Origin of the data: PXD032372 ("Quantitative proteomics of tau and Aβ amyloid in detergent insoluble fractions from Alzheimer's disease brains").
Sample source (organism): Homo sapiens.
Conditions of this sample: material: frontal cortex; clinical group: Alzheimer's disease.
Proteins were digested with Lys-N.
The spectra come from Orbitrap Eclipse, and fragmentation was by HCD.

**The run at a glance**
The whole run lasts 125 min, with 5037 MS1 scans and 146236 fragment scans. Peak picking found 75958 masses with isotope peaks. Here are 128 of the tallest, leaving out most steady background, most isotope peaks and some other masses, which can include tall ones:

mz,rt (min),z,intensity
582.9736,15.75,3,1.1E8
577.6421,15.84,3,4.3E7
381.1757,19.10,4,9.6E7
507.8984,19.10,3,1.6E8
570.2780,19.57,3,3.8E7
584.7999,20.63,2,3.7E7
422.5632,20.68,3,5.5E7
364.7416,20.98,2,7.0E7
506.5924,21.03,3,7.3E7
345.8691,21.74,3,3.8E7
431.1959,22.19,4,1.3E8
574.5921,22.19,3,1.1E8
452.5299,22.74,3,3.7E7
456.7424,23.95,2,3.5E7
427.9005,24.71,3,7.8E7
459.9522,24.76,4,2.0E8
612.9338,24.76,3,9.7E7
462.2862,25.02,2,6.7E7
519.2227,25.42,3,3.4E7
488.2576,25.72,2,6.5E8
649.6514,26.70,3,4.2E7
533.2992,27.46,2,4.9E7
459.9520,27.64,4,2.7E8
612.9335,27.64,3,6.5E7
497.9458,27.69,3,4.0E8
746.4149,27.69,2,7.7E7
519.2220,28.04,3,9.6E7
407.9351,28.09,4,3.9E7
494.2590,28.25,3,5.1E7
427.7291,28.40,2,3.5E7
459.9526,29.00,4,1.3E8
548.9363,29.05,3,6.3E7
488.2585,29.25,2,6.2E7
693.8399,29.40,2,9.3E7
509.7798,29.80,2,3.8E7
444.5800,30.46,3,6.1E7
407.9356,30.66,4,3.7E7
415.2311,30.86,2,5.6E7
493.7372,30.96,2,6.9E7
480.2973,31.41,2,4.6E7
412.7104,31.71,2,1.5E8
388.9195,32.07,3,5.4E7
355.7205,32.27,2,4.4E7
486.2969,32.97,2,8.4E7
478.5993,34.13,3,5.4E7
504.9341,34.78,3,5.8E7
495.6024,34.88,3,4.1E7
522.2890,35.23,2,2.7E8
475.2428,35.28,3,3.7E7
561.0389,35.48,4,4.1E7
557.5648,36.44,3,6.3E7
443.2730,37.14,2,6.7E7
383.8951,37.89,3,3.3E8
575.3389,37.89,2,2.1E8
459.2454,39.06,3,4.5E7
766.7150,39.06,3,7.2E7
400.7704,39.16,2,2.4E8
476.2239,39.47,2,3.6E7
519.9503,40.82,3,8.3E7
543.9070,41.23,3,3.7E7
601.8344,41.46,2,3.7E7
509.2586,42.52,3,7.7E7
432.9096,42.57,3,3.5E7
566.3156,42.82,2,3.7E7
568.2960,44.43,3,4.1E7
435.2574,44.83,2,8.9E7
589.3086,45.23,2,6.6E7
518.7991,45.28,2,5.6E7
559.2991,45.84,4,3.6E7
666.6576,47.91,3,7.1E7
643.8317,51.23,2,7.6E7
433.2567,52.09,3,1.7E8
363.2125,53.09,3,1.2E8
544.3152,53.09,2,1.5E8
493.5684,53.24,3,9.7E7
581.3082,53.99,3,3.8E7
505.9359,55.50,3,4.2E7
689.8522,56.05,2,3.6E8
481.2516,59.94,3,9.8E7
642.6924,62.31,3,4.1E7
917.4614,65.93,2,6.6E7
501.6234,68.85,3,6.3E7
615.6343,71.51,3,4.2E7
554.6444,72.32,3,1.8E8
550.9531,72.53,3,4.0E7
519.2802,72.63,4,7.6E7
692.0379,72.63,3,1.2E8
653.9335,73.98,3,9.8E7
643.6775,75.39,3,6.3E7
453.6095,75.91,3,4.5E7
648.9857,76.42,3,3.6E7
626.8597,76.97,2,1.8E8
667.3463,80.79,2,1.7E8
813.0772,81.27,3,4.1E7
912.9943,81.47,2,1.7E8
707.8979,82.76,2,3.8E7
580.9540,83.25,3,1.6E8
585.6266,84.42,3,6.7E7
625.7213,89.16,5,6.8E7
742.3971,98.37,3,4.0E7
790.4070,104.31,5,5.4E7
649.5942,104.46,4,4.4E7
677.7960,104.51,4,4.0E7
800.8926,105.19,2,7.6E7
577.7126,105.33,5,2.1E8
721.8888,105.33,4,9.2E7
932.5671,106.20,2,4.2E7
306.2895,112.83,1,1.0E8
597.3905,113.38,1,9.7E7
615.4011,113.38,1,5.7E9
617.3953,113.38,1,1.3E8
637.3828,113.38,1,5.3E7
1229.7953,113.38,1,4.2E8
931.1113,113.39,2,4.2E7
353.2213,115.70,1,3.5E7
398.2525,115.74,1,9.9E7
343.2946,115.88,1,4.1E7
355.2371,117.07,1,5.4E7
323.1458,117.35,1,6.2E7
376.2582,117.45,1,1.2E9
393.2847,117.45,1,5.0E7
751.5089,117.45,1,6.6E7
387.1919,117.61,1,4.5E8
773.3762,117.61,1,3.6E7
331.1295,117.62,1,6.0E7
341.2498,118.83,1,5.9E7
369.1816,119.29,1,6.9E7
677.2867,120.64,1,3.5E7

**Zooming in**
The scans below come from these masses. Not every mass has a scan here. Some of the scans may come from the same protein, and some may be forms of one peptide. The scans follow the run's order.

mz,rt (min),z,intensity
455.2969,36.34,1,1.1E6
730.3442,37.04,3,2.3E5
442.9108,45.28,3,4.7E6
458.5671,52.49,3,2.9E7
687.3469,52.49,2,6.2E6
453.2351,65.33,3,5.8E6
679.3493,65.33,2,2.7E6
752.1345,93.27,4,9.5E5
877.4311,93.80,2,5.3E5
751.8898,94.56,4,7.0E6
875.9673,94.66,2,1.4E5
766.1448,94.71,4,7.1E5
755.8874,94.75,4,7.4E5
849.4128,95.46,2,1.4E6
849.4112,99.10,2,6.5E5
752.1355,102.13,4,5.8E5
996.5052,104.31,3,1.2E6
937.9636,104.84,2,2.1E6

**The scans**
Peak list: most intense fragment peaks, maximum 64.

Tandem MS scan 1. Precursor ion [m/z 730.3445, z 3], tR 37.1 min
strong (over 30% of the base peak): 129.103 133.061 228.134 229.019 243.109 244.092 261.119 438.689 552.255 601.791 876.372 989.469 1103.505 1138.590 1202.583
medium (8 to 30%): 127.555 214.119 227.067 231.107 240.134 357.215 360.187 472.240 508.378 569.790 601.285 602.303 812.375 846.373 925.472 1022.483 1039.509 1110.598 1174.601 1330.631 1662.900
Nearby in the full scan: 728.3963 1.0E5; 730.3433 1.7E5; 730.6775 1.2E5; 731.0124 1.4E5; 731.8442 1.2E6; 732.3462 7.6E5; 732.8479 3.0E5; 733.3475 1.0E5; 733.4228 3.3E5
Proposed sequence: KEVDEQM[Oxidation]LNVQNKNSSYF
Match confidence: 0.90
Runners-up: -
Identified fragments:
214.119  internal NV
228.134  internal LN
240.134  b2-H2O
243.109  internal QN
357.215  b3
438.689  b7^2
472.240  b4
552.255  b9^2
601.285  b5
601.791  b10^2
812.375  b7-CH4SO
876.372  b7
989.469  b8
1039.509  b9-CH4SO
1103.505  b9
1202.583  b10
1330.631  b11

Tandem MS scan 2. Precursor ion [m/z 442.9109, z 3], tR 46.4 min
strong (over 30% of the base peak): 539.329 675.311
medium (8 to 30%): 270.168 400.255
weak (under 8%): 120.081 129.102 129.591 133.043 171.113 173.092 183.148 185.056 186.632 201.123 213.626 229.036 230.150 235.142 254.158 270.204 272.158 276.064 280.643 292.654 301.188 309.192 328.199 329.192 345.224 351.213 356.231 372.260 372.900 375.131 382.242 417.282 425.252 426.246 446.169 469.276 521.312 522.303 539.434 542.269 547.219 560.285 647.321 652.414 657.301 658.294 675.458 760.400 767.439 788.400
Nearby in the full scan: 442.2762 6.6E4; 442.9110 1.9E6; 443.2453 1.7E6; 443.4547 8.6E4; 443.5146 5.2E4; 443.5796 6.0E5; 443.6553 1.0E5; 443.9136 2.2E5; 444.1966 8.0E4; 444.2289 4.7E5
Proposed sequence: KTAVC[Carbamidomethyl]DIPPRGL
Match confidence: 0.99
Runners-up: -
Identified fragments:
133.043  imm C(cam)
171.113  y2-H2O
173.092  internal TA
230.150  b2
254.158  internal PR
270.168  y5^2
272.158  internal TAV
276.064  internal C[Carbamidomethyl]D
280.643  b5^2
301.188  b3
328.199  y3-NH3
345.224  y3
351.213  internal PPR
372.260  a4
375.131  internal VC[Carbamidomethyl]D
382.242  b4-H2O
400.255  b4
425.252  y4-NH3
446.169  internal AVC[Carbamidomethyl]D
522.303  y5-NH3
539.329  y5
542.269  b5-H2O
560.285  b5
647.321  a6
652.414  y6
657.301  b6-H2O
675.311  b6
760.400  a7
767.439  y7
788.400  b7

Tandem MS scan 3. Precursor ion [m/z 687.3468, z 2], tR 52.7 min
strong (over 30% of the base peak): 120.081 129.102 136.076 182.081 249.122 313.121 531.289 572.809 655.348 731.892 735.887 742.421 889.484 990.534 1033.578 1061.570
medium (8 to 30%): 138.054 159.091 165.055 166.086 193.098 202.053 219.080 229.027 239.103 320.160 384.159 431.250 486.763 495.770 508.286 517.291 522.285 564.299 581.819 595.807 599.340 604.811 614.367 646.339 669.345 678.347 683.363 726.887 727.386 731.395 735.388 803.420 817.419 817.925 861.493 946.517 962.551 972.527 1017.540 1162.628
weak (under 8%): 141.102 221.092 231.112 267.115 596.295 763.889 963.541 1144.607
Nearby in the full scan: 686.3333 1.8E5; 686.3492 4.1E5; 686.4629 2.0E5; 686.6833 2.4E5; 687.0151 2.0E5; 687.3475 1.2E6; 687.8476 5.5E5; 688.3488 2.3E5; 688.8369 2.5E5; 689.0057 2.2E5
Proposed sequence: KRISEQFTAM[Oxidation]F
Match confidence: 0.99
Runners-up: -
Identified fragments:
120.081  imm F
166.086  y1
249.122  y2-CH4SO
313.121  y2
320.160  y3-CH4SO
384.159  y3
486.763  b8-H2O^2
495.770  b8^2
522.285  b9-H2O^2
531.289  b9^2
595.807  b10-H2O^2
596.295  b10-NH3^2
604.811  b10^2
614.367  b5
655.348  p-CH4SO^2
678.347  p-H2O^2
742.421  b6
861.493  a7
889.484  b7
972.527  b8-H2O
990.534  b8
1033.578  a9
1061.570  b9
1144.607  b10-CH4SO

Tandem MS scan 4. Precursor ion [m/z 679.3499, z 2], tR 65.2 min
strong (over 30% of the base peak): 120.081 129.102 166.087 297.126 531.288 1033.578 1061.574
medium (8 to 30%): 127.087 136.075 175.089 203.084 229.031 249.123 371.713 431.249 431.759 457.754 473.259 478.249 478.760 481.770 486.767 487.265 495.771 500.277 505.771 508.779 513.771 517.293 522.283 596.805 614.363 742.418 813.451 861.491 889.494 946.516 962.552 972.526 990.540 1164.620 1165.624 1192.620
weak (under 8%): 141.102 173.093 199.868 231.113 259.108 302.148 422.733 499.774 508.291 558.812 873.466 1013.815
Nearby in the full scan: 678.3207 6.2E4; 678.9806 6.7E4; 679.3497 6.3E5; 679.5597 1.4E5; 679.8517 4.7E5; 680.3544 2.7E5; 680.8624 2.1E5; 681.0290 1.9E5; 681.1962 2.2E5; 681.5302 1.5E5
Compared with scan 3, this peptide measures about 15.99 Da lighter. Shared peaks include that scan's b5, b6, b7, b8, b8^2, b9, b9^2 and y1. Moved by the same mass, divided by the ion's charge: that scan's b10^2 to 596.805, y2 to 297.126.
Proposed sequence: KRISEQFTAMF
Match confidence: 0.99
Runners-up: -
Identified fragments:
120.081  imm F
166.087  y1
173.093  internal TA
175.089  internal AM-CO
203.084  internal AM
231.113  internal FT-H2O
249.123  internal FT
297.126  y2
371.713  b6^2
486.767  b8-H2O^2
487.265  b8-NH3^2
495.771  b8^2
522.283  b9-H2O^2
531.288  b9^2
596.805  b10^2
614.363  b5
742.418  b6
861.491  a7
889.494  b7
972.526  b8-H2O
990.540  b8
1033.578  a9
1061.574  b9
1164.620  a10
1165.624  a10+i
1192.620  b10

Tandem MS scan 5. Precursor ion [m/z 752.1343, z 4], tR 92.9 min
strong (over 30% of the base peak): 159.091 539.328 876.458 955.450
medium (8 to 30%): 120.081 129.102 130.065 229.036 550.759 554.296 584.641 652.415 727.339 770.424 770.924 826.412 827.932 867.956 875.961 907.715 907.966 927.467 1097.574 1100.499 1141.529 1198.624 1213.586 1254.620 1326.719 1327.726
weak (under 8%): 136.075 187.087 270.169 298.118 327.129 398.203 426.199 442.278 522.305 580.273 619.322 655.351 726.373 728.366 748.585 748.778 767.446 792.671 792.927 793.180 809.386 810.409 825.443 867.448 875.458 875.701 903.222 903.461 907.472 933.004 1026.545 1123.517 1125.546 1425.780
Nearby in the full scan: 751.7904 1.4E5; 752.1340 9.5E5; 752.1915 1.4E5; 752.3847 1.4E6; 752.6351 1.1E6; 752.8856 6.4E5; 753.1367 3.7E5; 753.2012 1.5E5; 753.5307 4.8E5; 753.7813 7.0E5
Compared with scan 2, the neutral mass is about 1678.80 Da heavier. The peaks in common include that scan's y5, y5^2, y6 and y7.
Proposed sequence: KNSSYFVEWIPN[Deamidated]NVKTAVC[Carbamidomethyl]DIPPRGL
Match confidence: 0.70
Runners-up: KNSSYFVEWIPNN[Deamidated]VKTAVC[Carbamidomethyl]DIPPRGL 0.25
The fragments leave the site open.
Identified fragments (first sequence):
120.081  imm F
136.075  imm Y
159.091  imm W
270.169  y5^2
327.129  internal PN[Deamidated]N
426.199  internal PN[Deamidated]NV
442.278  y4
522.305  y5-NH3
539.328  y5
554.296  internal PN[Deamidated]NVK
580.273  b5
584.641  y16^3
652.415  y6
655.351  y12-NH3^2
727.339  b6
767.446  y7
770.424  y14^2
770.924  y14^2+i
809.386  b7-NH3
826.412  b7
827.932  y15^2
867.448  y16-H2O^2
867.956  y16-NH3^2
876.458  y16^2
927.467  y8
933.004  y17^2
955.450  b8
1026.545  y9
1097.574  y10
1123.517  b9-H2O
1141.529  b9
1198.624  y11
1254.620  b10
1326.719  y12
1327.726  y12+i
1425.780  y13

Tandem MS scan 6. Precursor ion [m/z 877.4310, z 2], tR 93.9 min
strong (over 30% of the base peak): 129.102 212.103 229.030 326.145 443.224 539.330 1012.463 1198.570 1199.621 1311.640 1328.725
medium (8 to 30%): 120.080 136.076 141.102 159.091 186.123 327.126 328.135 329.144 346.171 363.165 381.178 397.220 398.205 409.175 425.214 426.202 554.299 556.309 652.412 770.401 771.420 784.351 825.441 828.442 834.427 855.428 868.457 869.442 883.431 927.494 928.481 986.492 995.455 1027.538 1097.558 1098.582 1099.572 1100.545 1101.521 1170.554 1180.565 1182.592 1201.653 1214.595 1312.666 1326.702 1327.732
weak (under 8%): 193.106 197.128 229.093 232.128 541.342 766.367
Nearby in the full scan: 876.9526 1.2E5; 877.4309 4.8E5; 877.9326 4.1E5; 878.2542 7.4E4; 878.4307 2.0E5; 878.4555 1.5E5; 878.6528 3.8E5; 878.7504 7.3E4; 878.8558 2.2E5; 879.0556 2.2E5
Proposed sequence: [Carbamidomethyl]-KNSSYFVEWIPNNV
Match confidence: 0.50
Runners-up: K[Carbamidomethyl]NSSYFVEWIPNNV 0.30
The fragments leave the site open.
Identified fragments (first sequence):
120.080  imm F
136.076  imm Y
159.091  imm W
186.123  b1
232.128  y2
326.145  internal PNN
329.144  y3-NH3
346.171  y3
397.220  internal WIP
425.214  y4-H2O
426.202  y4-NH3
443.224  y4
556.309  y5
784.351  b6
883.431  b7
995.455  b8-NH3
1012.463  b8
1099.572  y9-H2O
1100.545  y9-NH3
1311.640  b10

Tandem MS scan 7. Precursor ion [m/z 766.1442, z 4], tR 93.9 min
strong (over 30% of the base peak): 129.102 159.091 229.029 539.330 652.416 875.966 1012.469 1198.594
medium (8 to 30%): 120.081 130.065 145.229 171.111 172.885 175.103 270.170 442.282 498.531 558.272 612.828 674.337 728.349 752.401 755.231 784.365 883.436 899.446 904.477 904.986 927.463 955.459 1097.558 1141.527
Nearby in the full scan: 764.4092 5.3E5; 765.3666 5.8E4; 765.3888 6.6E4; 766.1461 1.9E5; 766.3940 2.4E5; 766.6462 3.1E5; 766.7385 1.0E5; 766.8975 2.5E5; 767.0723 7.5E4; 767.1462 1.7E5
Proposed sequence: [Carbamidomethyl]-KNSSYFVEWIPNNVKTAVC[Carbamidomethyl]DIPPRGL
Match confidence: 0.30
Runners-up: -
Identified fragments:
120.081  imm F
159.091  imm W
171.111  y2-H2O
270.170  y5^2
442.282  y4
539.330  y5
652.416  y6
784.365  b6
875.966  y16^2
883.436  b7
927.463  y8
1012.469  b8
1097.558  y10

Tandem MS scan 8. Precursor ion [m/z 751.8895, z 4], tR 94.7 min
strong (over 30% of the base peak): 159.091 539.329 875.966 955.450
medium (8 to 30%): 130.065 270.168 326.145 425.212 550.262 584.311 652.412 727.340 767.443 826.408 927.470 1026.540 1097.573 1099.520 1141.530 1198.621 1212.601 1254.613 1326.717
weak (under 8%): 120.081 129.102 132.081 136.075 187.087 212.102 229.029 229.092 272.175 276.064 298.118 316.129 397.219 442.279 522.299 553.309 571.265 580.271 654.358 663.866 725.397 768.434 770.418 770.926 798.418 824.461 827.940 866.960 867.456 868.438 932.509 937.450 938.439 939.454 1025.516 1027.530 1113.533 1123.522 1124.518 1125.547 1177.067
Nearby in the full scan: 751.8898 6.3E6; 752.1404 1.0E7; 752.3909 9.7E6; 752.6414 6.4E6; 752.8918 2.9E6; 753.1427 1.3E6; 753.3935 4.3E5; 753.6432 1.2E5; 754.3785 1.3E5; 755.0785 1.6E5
Relative to scan 2, this peptide measures about 1677.82 Da heavier. Shared peaks include that scan's y5, y5^2, y6 and y7.
Proposed sequence: KNSSYFVEWIPNNVKTAVC[Carbamidomethyl]DIPPRGL
Match confidence: 0.99
Runners-up: -
Identified fragments:
120.081  imm F
136.075  imm Y
159.091  imm W
212.102  internal PN
229.092  internal NN
270.168  y5^2
276.064  internal C[Carbamidomethyl]D
298.118  internal EW-H2O
316.129  internal EW
326.145  internal PNN
425.212  internal PNNV
442.279  y4
522.299  y5-NH3
539.329  y5
553.309  internal PNNVK
571.265  b9^2
580.271  b5
584.311  y16^3
652.412  y6
654.358  internal PNNVKT
663.866  y12^2
727.340  b6
767.443  y7
770.418  y14^2
770.926  y14^2+i
798.418  a7
826.408  b7
866.960  y16-H2O^2
867.456  y16-NH3^2
875.966  y16^2
927.470  y8
932.509  y17^2
955.450  b8
1026.540  y9
1097.573  y10
1113.533  a9
1123.522  b9-H2O
1124.518  b9-H2O+i
1141.530  b9
1177.067  b20^2
1198.621  y11
1254.613  b10
1326.717  y12

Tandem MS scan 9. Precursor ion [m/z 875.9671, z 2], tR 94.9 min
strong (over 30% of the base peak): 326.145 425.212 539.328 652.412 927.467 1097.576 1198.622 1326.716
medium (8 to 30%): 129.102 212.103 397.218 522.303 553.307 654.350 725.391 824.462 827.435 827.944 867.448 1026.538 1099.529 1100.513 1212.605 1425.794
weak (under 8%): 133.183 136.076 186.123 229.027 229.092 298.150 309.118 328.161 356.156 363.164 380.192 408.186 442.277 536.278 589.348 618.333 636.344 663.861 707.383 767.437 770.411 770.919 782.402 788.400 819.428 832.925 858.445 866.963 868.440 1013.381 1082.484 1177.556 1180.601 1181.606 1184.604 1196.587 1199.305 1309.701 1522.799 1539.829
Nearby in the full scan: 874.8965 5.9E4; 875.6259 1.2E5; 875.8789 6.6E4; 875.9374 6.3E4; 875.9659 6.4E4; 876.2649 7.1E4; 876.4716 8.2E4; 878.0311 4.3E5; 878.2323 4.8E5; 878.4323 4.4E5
Compared with scan 2, this peptide measures about 424.21 Da heavier. Shared peaks include scan 2's y5, y6 and y7. Shifted by that mass: scan 2's b2 to 654.350 (b6 here), b3 to 725.391 (b7 here), b4 to 824.462 (b8 here), b6 to 1099.529 (b10 here), b7 to 1212.605 (b11 here).
Proposed sequence: PNNVKTAVC[Carbamidomethyl]DIPPRGL
Match confidence: 0.99
Runners-up: -
Identified fragments:
212.103  b2
229.092  internal NN
298.150  a3
309.118  b3-NH3
326.145  b3
328.161  internal NNV
397.218  a4
408.186  b4-NH3
425.212  b4
442.277  y4
522.303  y5-NH3
536.278  b5-NH3
539.328  y5
553.307  b5
636.344  b6-H2O
652.412  y6
654.350  b6
663.861  y12^2
707.383  b7-H2O
725.391  b7
767.437  y7
770.411  y14^2
770.919  y14^2+i
824.462  b8
827.435  y15^2
866.963  p-H2O^2
867.448  p-NH3^2
927.467  y8
1026.538  y9
1082.484  b10-NH3
1097.576  y10
1099.529  b10
1180.601  y11-H2O
1181.606  y11-NH3
1184.604  a11
1198.622  y11
1212.605  b11
1309.701  y12-NH3
1326.716  y12
1425.794  y13
1522.799  y14-NH3
1539.829  y14

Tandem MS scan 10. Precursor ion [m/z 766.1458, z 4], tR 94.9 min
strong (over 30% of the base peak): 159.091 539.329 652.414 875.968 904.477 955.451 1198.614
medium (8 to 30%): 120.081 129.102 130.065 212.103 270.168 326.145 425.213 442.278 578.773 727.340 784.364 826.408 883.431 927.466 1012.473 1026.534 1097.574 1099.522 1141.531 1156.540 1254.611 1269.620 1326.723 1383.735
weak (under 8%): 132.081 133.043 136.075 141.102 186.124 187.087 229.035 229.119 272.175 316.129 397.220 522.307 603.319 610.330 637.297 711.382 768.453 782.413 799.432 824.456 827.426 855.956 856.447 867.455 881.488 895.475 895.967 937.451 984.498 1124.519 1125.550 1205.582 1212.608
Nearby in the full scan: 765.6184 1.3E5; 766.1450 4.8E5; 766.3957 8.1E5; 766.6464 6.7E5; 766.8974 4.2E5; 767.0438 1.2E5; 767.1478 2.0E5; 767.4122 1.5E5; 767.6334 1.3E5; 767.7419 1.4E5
Compared with scan 8, this peptide measures about 57.03 Da heavier. The peaks in common include that scan's y4, y5, y5^2, y6, y8, y9, y10 and y11. Moved by the same mass, divided by the ion's charge: that scan's b20^2 to 1205.582, y12 to 1383.735, y16^2 to 904.477, y16^3 to 603.319.
Proposed sequence: KNSSYFVEWIPNNVK[Carbamidomethyl]TAVC[Carbamidomethyl]DIPPRGL
Match confidence: 0.70
Runners-up: -
Identified fragments:
120.081  imm F
133.043  imm C(cam)
136.075  imm Y
159.091  imm W
212.103  internal PN
229.119  internal VE
270.168  y5^2
316.129  internal EW
326.145  internal PNN
397.220  internal WIP
425.213  internal PNNV
442.278  y4
522.307  y5-NH3
539.329  y5
603.319  y16^3
610.330  internal PNNVK[Carbamidomethyl]
652.414  y6
711.382  internal PNNVK[Carbamidomethyl]T
727.340  b6
826.408  b7
855.956  y15^2
895.475  y16-H2O^2
895.967  y16-NH3^2
904.477  y16^2
927.466  y8
955.451  b8
1026.534  y9
1097.574  y10
1141.531  b9
1198.614  y11
1205.582  b20^2
1254.611  b10
1383.735  y12

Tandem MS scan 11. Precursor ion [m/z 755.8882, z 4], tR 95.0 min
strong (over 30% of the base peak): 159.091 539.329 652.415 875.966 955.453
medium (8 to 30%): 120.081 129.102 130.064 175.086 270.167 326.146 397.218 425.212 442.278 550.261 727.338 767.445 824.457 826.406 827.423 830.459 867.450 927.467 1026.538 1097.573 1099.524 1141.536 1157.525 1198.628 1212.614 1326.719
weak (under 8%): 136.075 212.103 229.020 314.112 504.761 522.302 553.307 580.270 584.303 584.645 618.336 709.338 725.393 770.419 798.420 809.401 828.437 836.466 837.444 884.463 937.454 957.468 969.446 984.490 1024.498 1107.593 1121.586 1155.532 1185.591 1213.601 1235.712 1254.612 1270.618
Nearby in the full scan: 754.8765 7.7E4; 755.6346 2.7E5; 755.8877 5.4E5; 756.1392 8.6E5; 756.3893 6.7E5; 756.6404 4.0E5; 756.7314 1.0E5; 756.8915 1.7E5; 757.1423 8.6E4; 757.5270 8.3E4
Relative to scan 8, the neutral mass is about 15.99 Da heavier. Recurring here: scan 8's y8, y9, y10, y11, y12, y14^2, y16^2 and y16^3. Moved by the same mass: scan 8's b9 to 1157.525, b10 to 1270.618.
Proposed sequence: KNSSYFVEW[Oxidation]IPNNVKTAVC[Carbamidomethyl]DIPPRGL
Match confidence: 0.75
Runners-up: -
Identified fragments:
120.081  imm F
136.075  imm Y
159.091  imm W
212.103  internal PN
270.167  y5^2
326.146  internal PNN
425.212  internal PNNV
442.278  y4
504.761  y9-H2O^2
522.302  y5-NH3
539.329  y5
553.307  internal PNNVK
580.270  b5
584.303  y16^3
652.415  y6
709.338  b6-H2O
727.338  b6
767.445  y7
770.419  y14^2
826.406  b7
867.450  y16-NH3^2
875.966  y16^2
927.467  y8
937.454  b8-H2O
955.453  b8
1026.538  y9
1097.573  y10
1157.525  b9
1198.628  y11
1212.614  y21-NH3^2
1270.618  b10
1326.719  y12

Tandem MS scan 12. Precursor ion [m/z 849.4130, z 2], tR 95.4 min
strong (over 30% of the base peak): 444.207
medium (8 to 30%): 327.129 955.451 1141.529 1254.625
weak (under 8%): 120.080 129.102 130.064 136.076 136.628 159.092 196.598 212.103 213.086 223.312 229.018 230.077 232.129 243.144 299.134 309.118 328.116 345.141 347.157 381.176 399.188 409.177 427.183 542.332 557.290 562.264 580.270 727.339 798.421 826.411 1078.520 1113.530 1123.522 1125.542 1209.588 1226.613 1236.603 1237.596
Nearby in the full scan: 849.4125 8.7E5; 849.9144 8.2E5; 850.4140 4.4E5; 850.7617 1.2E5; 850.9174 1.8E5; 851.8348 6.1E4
Against scan 8, the neutral mass is about 1306.72 Da lighter. Recurring here: that scan's b5, b6, b7, b8, b9 and b10.
Proposed sequence: KNSSYFVEWIPN[Deamidated]NV
Match confidence: 0.65
Runners-up: KNSSYFVEWIPNN[Deamidated]V 0.30
The fragments leave the site open.
Identified fragments (first sequence):
120.080  imm F
136.076  imm Y
159.092  imm W
213.086  internal PN[Deamidated]
230.077  internal N[Deamidated]N
232.129  y2
243.144  b2
327.129  internal PN[Deamidated]N
347.157  y3
427.183  y4-NH3
444.207  y4
557.290  y5
562.264  b5-H2O
580.270  b5
727.339  b6
826.411  b7
955.451  b8
1113.530  a9
1123.522  b9-H2O
1141.529  b9
1226.613  a10
1236.603  b10-H2O
1237.596  b10-NH3
1254.625  b10

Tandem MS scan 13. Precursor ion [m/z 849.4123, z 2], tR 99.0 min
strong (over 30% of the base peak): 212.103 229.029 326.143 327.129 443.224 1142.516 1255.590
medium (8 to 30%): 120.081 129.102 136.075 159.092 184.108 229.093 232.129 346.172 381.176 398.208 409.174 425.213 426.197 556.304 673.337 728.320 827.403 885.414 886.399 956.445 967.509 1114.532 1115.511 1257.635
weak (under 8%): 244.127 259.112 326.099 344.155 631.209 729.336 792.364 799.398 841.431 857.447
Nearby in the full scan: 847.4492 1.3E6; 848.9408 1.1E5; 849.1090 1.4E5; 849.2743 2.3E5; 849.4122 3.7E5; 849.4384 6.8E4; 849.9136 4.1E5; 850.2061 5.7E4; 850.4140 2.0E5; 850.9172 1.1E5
Proposed sequence: KN[Deamidated]SSYFVEWIPNNV
Match confidence: 0.98
Runners-up: -
Identified fragments:
120.081  imm F
136.075  imm Y
159.092  imm W
184.108  internal PN-CO
212.103  internal PN
229.093  internal NN
232.129  y2
244.127  b2
346.172  y3
425.213  y4-H2O
426.197  y4-NH3
443.224  y4
556.304  y5
728.320  b6
799.398  a7
827.403  b7
956.445  b8
1142.516  b9
1255.590  b10

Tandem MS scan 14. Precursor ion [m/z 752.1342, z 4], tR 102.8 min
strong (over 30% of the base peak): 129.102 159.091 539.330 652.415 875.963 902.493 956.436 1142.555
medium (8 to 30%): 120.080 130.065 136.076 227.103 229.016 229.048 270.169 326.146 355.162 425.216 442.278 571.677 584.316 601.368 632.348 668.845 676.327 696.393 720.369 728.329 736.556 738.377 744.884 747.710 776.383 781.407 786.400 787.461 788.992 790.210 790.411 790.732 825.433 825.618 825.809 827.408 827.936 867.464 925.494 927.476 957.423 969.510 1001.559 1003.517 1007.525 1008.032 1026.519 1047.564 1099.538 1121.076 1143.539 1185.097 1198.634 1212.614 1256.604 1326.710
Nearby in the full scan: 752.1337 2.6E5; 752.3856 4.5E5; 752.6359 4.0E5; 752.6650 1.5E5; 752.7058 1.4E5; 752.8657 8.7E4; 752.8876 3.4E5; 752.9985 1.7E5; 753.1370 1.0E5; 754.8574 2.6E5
Relative to scan 8, the neutral mass is about 0.98 Da heavier. The peaks in common include that scan's y5, y5^2, y6, y8, y11, y12, y16^2 and y16^3. Shifted by that mass: that scan's b6 to 728.329, b8 to 956.436.
Proposed sequence: KN[Deamidated]SSYFVEWIPNNVKTAVC[Carbamidomethyl]DIPPRGL
Match confidence: 0.90
Runners-up: -
Identified fragments:
120.080  imm F
136.076  imm Y
159.091  imm W
227.103  b2-NH3
270.169  y5^2
326.146  internal PNN
425.216  internal PNNV
442.278  y4
539.330  y5
584.316  y16^3
652.415  y6
728.329  b6
827.408  b7
867.464  y16-NH3^2
875.963  y16^2
927.476  y8
956.436  b8
1198.634  y11
1326.710  y12

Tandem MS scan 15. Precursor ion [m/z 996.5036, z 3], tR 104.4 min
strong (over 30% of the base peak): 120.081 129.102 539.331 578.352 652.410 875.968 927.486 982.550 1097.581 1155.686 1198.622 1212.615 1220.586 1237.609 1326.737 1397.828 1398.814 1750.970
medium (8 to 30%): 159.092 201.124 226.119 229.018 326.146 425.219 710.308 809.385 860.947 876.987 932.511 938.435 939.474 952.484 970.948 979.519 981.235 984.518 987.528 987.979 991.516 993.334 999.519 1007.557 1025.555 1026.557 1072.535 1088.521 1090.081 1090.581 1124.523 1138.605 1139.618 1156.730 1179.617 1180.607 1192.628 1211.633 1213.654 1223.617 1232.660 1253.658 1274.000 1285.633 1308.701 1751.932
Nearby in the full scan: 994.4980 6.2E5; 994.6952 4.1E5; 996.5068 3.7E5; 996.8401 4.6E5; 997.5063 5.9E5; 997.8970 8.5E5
Against scan 8, the neutral mass is about 17.04 Da lighter. The peaks in common include scan 8's y6, y8, y9, y10, y11, y12, y16^2 and y17^2. Shifted by that mass: scan 8's b6 to 710.308, b7 to 809.385.
Proposed sequence: KN[Ammonia-loss]SSYFVEWIPNNVKTAVC[Carbamidomethyl]DIPPRGL
Match confidence: 0.65
Runners-up: -
Identified fragments:
120.081  imm F
159.092  imm W
226.119  b2
326.146  internal PNN
425.219  internal PNNV
539.331  y5
652.410  y6
710.308  b6
809.385  b7
875.968  y16^2
927.486  y8
932.511  y17^2
938.435  b8
1025.555  y18^2
1026.557  y9
1090.081  y19^2
1090.581  y19^2+i
1097.581  y10
1124.523  b9
1139.618  y20^2
1180.607  y11-H2O
1198.622  y11
1220.586  b10-NH3
1237.609  b10
1308.701  y12-H2O
1326.737  y12

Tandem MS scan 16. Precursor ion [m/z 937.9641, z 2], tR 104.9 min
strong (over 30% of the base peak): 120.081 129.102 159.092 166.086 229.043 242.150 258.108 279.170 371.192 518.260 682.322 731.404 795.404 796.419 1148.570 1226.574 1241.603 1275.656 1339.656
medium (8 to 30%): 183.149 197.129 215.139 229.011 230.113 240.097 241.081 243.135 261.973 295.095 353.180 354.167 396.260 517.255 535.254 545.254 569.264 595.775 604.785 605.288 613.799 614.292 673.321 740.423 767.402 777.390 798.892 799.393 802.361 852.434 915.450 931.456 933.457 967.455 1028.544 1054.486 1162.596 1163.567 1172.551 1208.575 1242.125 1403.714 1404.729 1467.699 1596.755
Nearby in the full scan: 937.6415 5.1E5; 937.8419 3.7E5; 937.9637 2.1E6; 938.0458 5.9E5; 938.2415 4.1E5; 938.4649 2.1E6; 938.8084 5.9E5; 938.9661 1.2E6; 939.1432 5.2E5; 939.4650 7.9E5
Proposed sequence: KM[Oxidation]SATFIGN[Deamidated]STAIQELF
Match confidence: 0.99
Runners-up: -
Identified fragments:
120.081  imm F
166.086  y1
215.139  internal EL-CO
230.113  internal QE-CO
240.097  internal QE-H2O
242.150  internal IQ
243.135  internal EL
258.108  internal QE
279.170  y2
353.180  internal IQE-H2O
371.192  internal IQE
518.260  y4-H2O
535.254  b5
569.264  b11-H2O^2
604.785  b12-H2O^2
605.288  b12-H2O^2+i
682.322  b6
731.404  b7-CH4SO
777.390  b7-H2O
795.404  b7
852.434  b8
967.455  b9
1054.486  b10
1226.574  b12
1275.656  b13-CH4SO
1339.656  b13
1403.714  b14-CH4SO
1404.729  b14-CH4SO+i
1596.755  b15

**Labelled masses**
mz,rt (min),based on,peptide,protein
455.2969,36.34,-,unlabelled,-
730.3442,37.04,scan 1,KEVDEQM[Oxidation]LNVQNKNSSYF,TUBB4B (or a close relative)
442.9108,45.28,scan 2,KTAVC[Carbamidomethyl]DIPPRGL,TUBB4B (or a close relative)
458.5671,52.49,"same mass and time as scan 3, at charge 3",KRISEQFTAM[Oxidation]F,TUBB4B (or a close relative)
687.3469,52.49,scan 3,KRISEQFTAM[Oxidation]F,TUBB4B (or a close relative)
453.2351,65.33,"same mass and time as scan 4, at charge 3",KRISEQFTAMF,TUBB4B (or a close relative)
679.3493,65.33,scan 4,KRISEQFTAMF,TUBB4B (or a close relative)
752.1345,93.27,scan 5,KNSSYFVEWIPN[Deamidated]NVKTAVC[Carbamidomethyl]DIPPRGL (site uncertain),TUBB4B (or a close relative)
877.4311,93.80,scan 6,[Carbamidomethyl]-KNSSYFVEWIPNNV (only a guess),"TUBB4B (or a close relative), if the peptide is right"
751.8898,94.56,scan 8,KNSSYFVEWIPNNVKTAVC[Carbamidomethyl]DIPPRGL,TUBB4B (or a close relative)
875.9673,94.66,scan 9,PNNVKTAVC[Carbamidomethyl]DIPPRGL,TUBB4B (or a close relative)
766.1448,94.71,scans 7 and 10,KNSSYFVEWIPNNVK[Carbamidomethyl]TAVC[Carbamidomethyl]DIPPRGL (uncertain),"TUBB4B (or a close relative), if the peptide is right"
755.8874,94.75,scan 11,KNSSYFVEW[Oxidation]IPNNVKTAVC[Carbamidomethyl]DIPPRGL (uncertain),"TUBB4B (or a close relative), if the peptide is right"
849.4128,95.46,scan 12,KNSSYFVEWIPN[Deamidated]NV (site uncertain),TUBB4B (or a close relative)
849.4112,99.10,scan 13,KN[Deamidated]SSYFVEWIPNNV,TUBB4B (or a close relative)
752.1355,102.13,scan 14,KN[Deamidated]SSYFVEWIPNNVKTAVC[Carbamidomethyl]DIPPRGL,TUBB4B (or a close relative)
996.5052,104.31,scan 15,KN[Ammonia-loss]SSYFVEWIPNNVKTAVC[Carbamidomethyl]DIPPRGL (uncertain),"TUBB4B (or a close relative), if the peptide is right"
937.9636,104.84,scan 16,KM[Oxidation]SATFIGN[Deamidated]STAIQELF,TUBB4B (or a close relative)

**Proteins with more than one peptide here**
- Scans 1, 2, 3, 4, 5, 8, 9, 12, 13, 14 and 16: 7 peptides of Tubulin beta-4B chain (TUBB4B, P68371). These scans cover residues 324-389 of its 445 residues. Each could also come from a close relative. Scans 6, 7, 10, 11 and 15 may belong here too.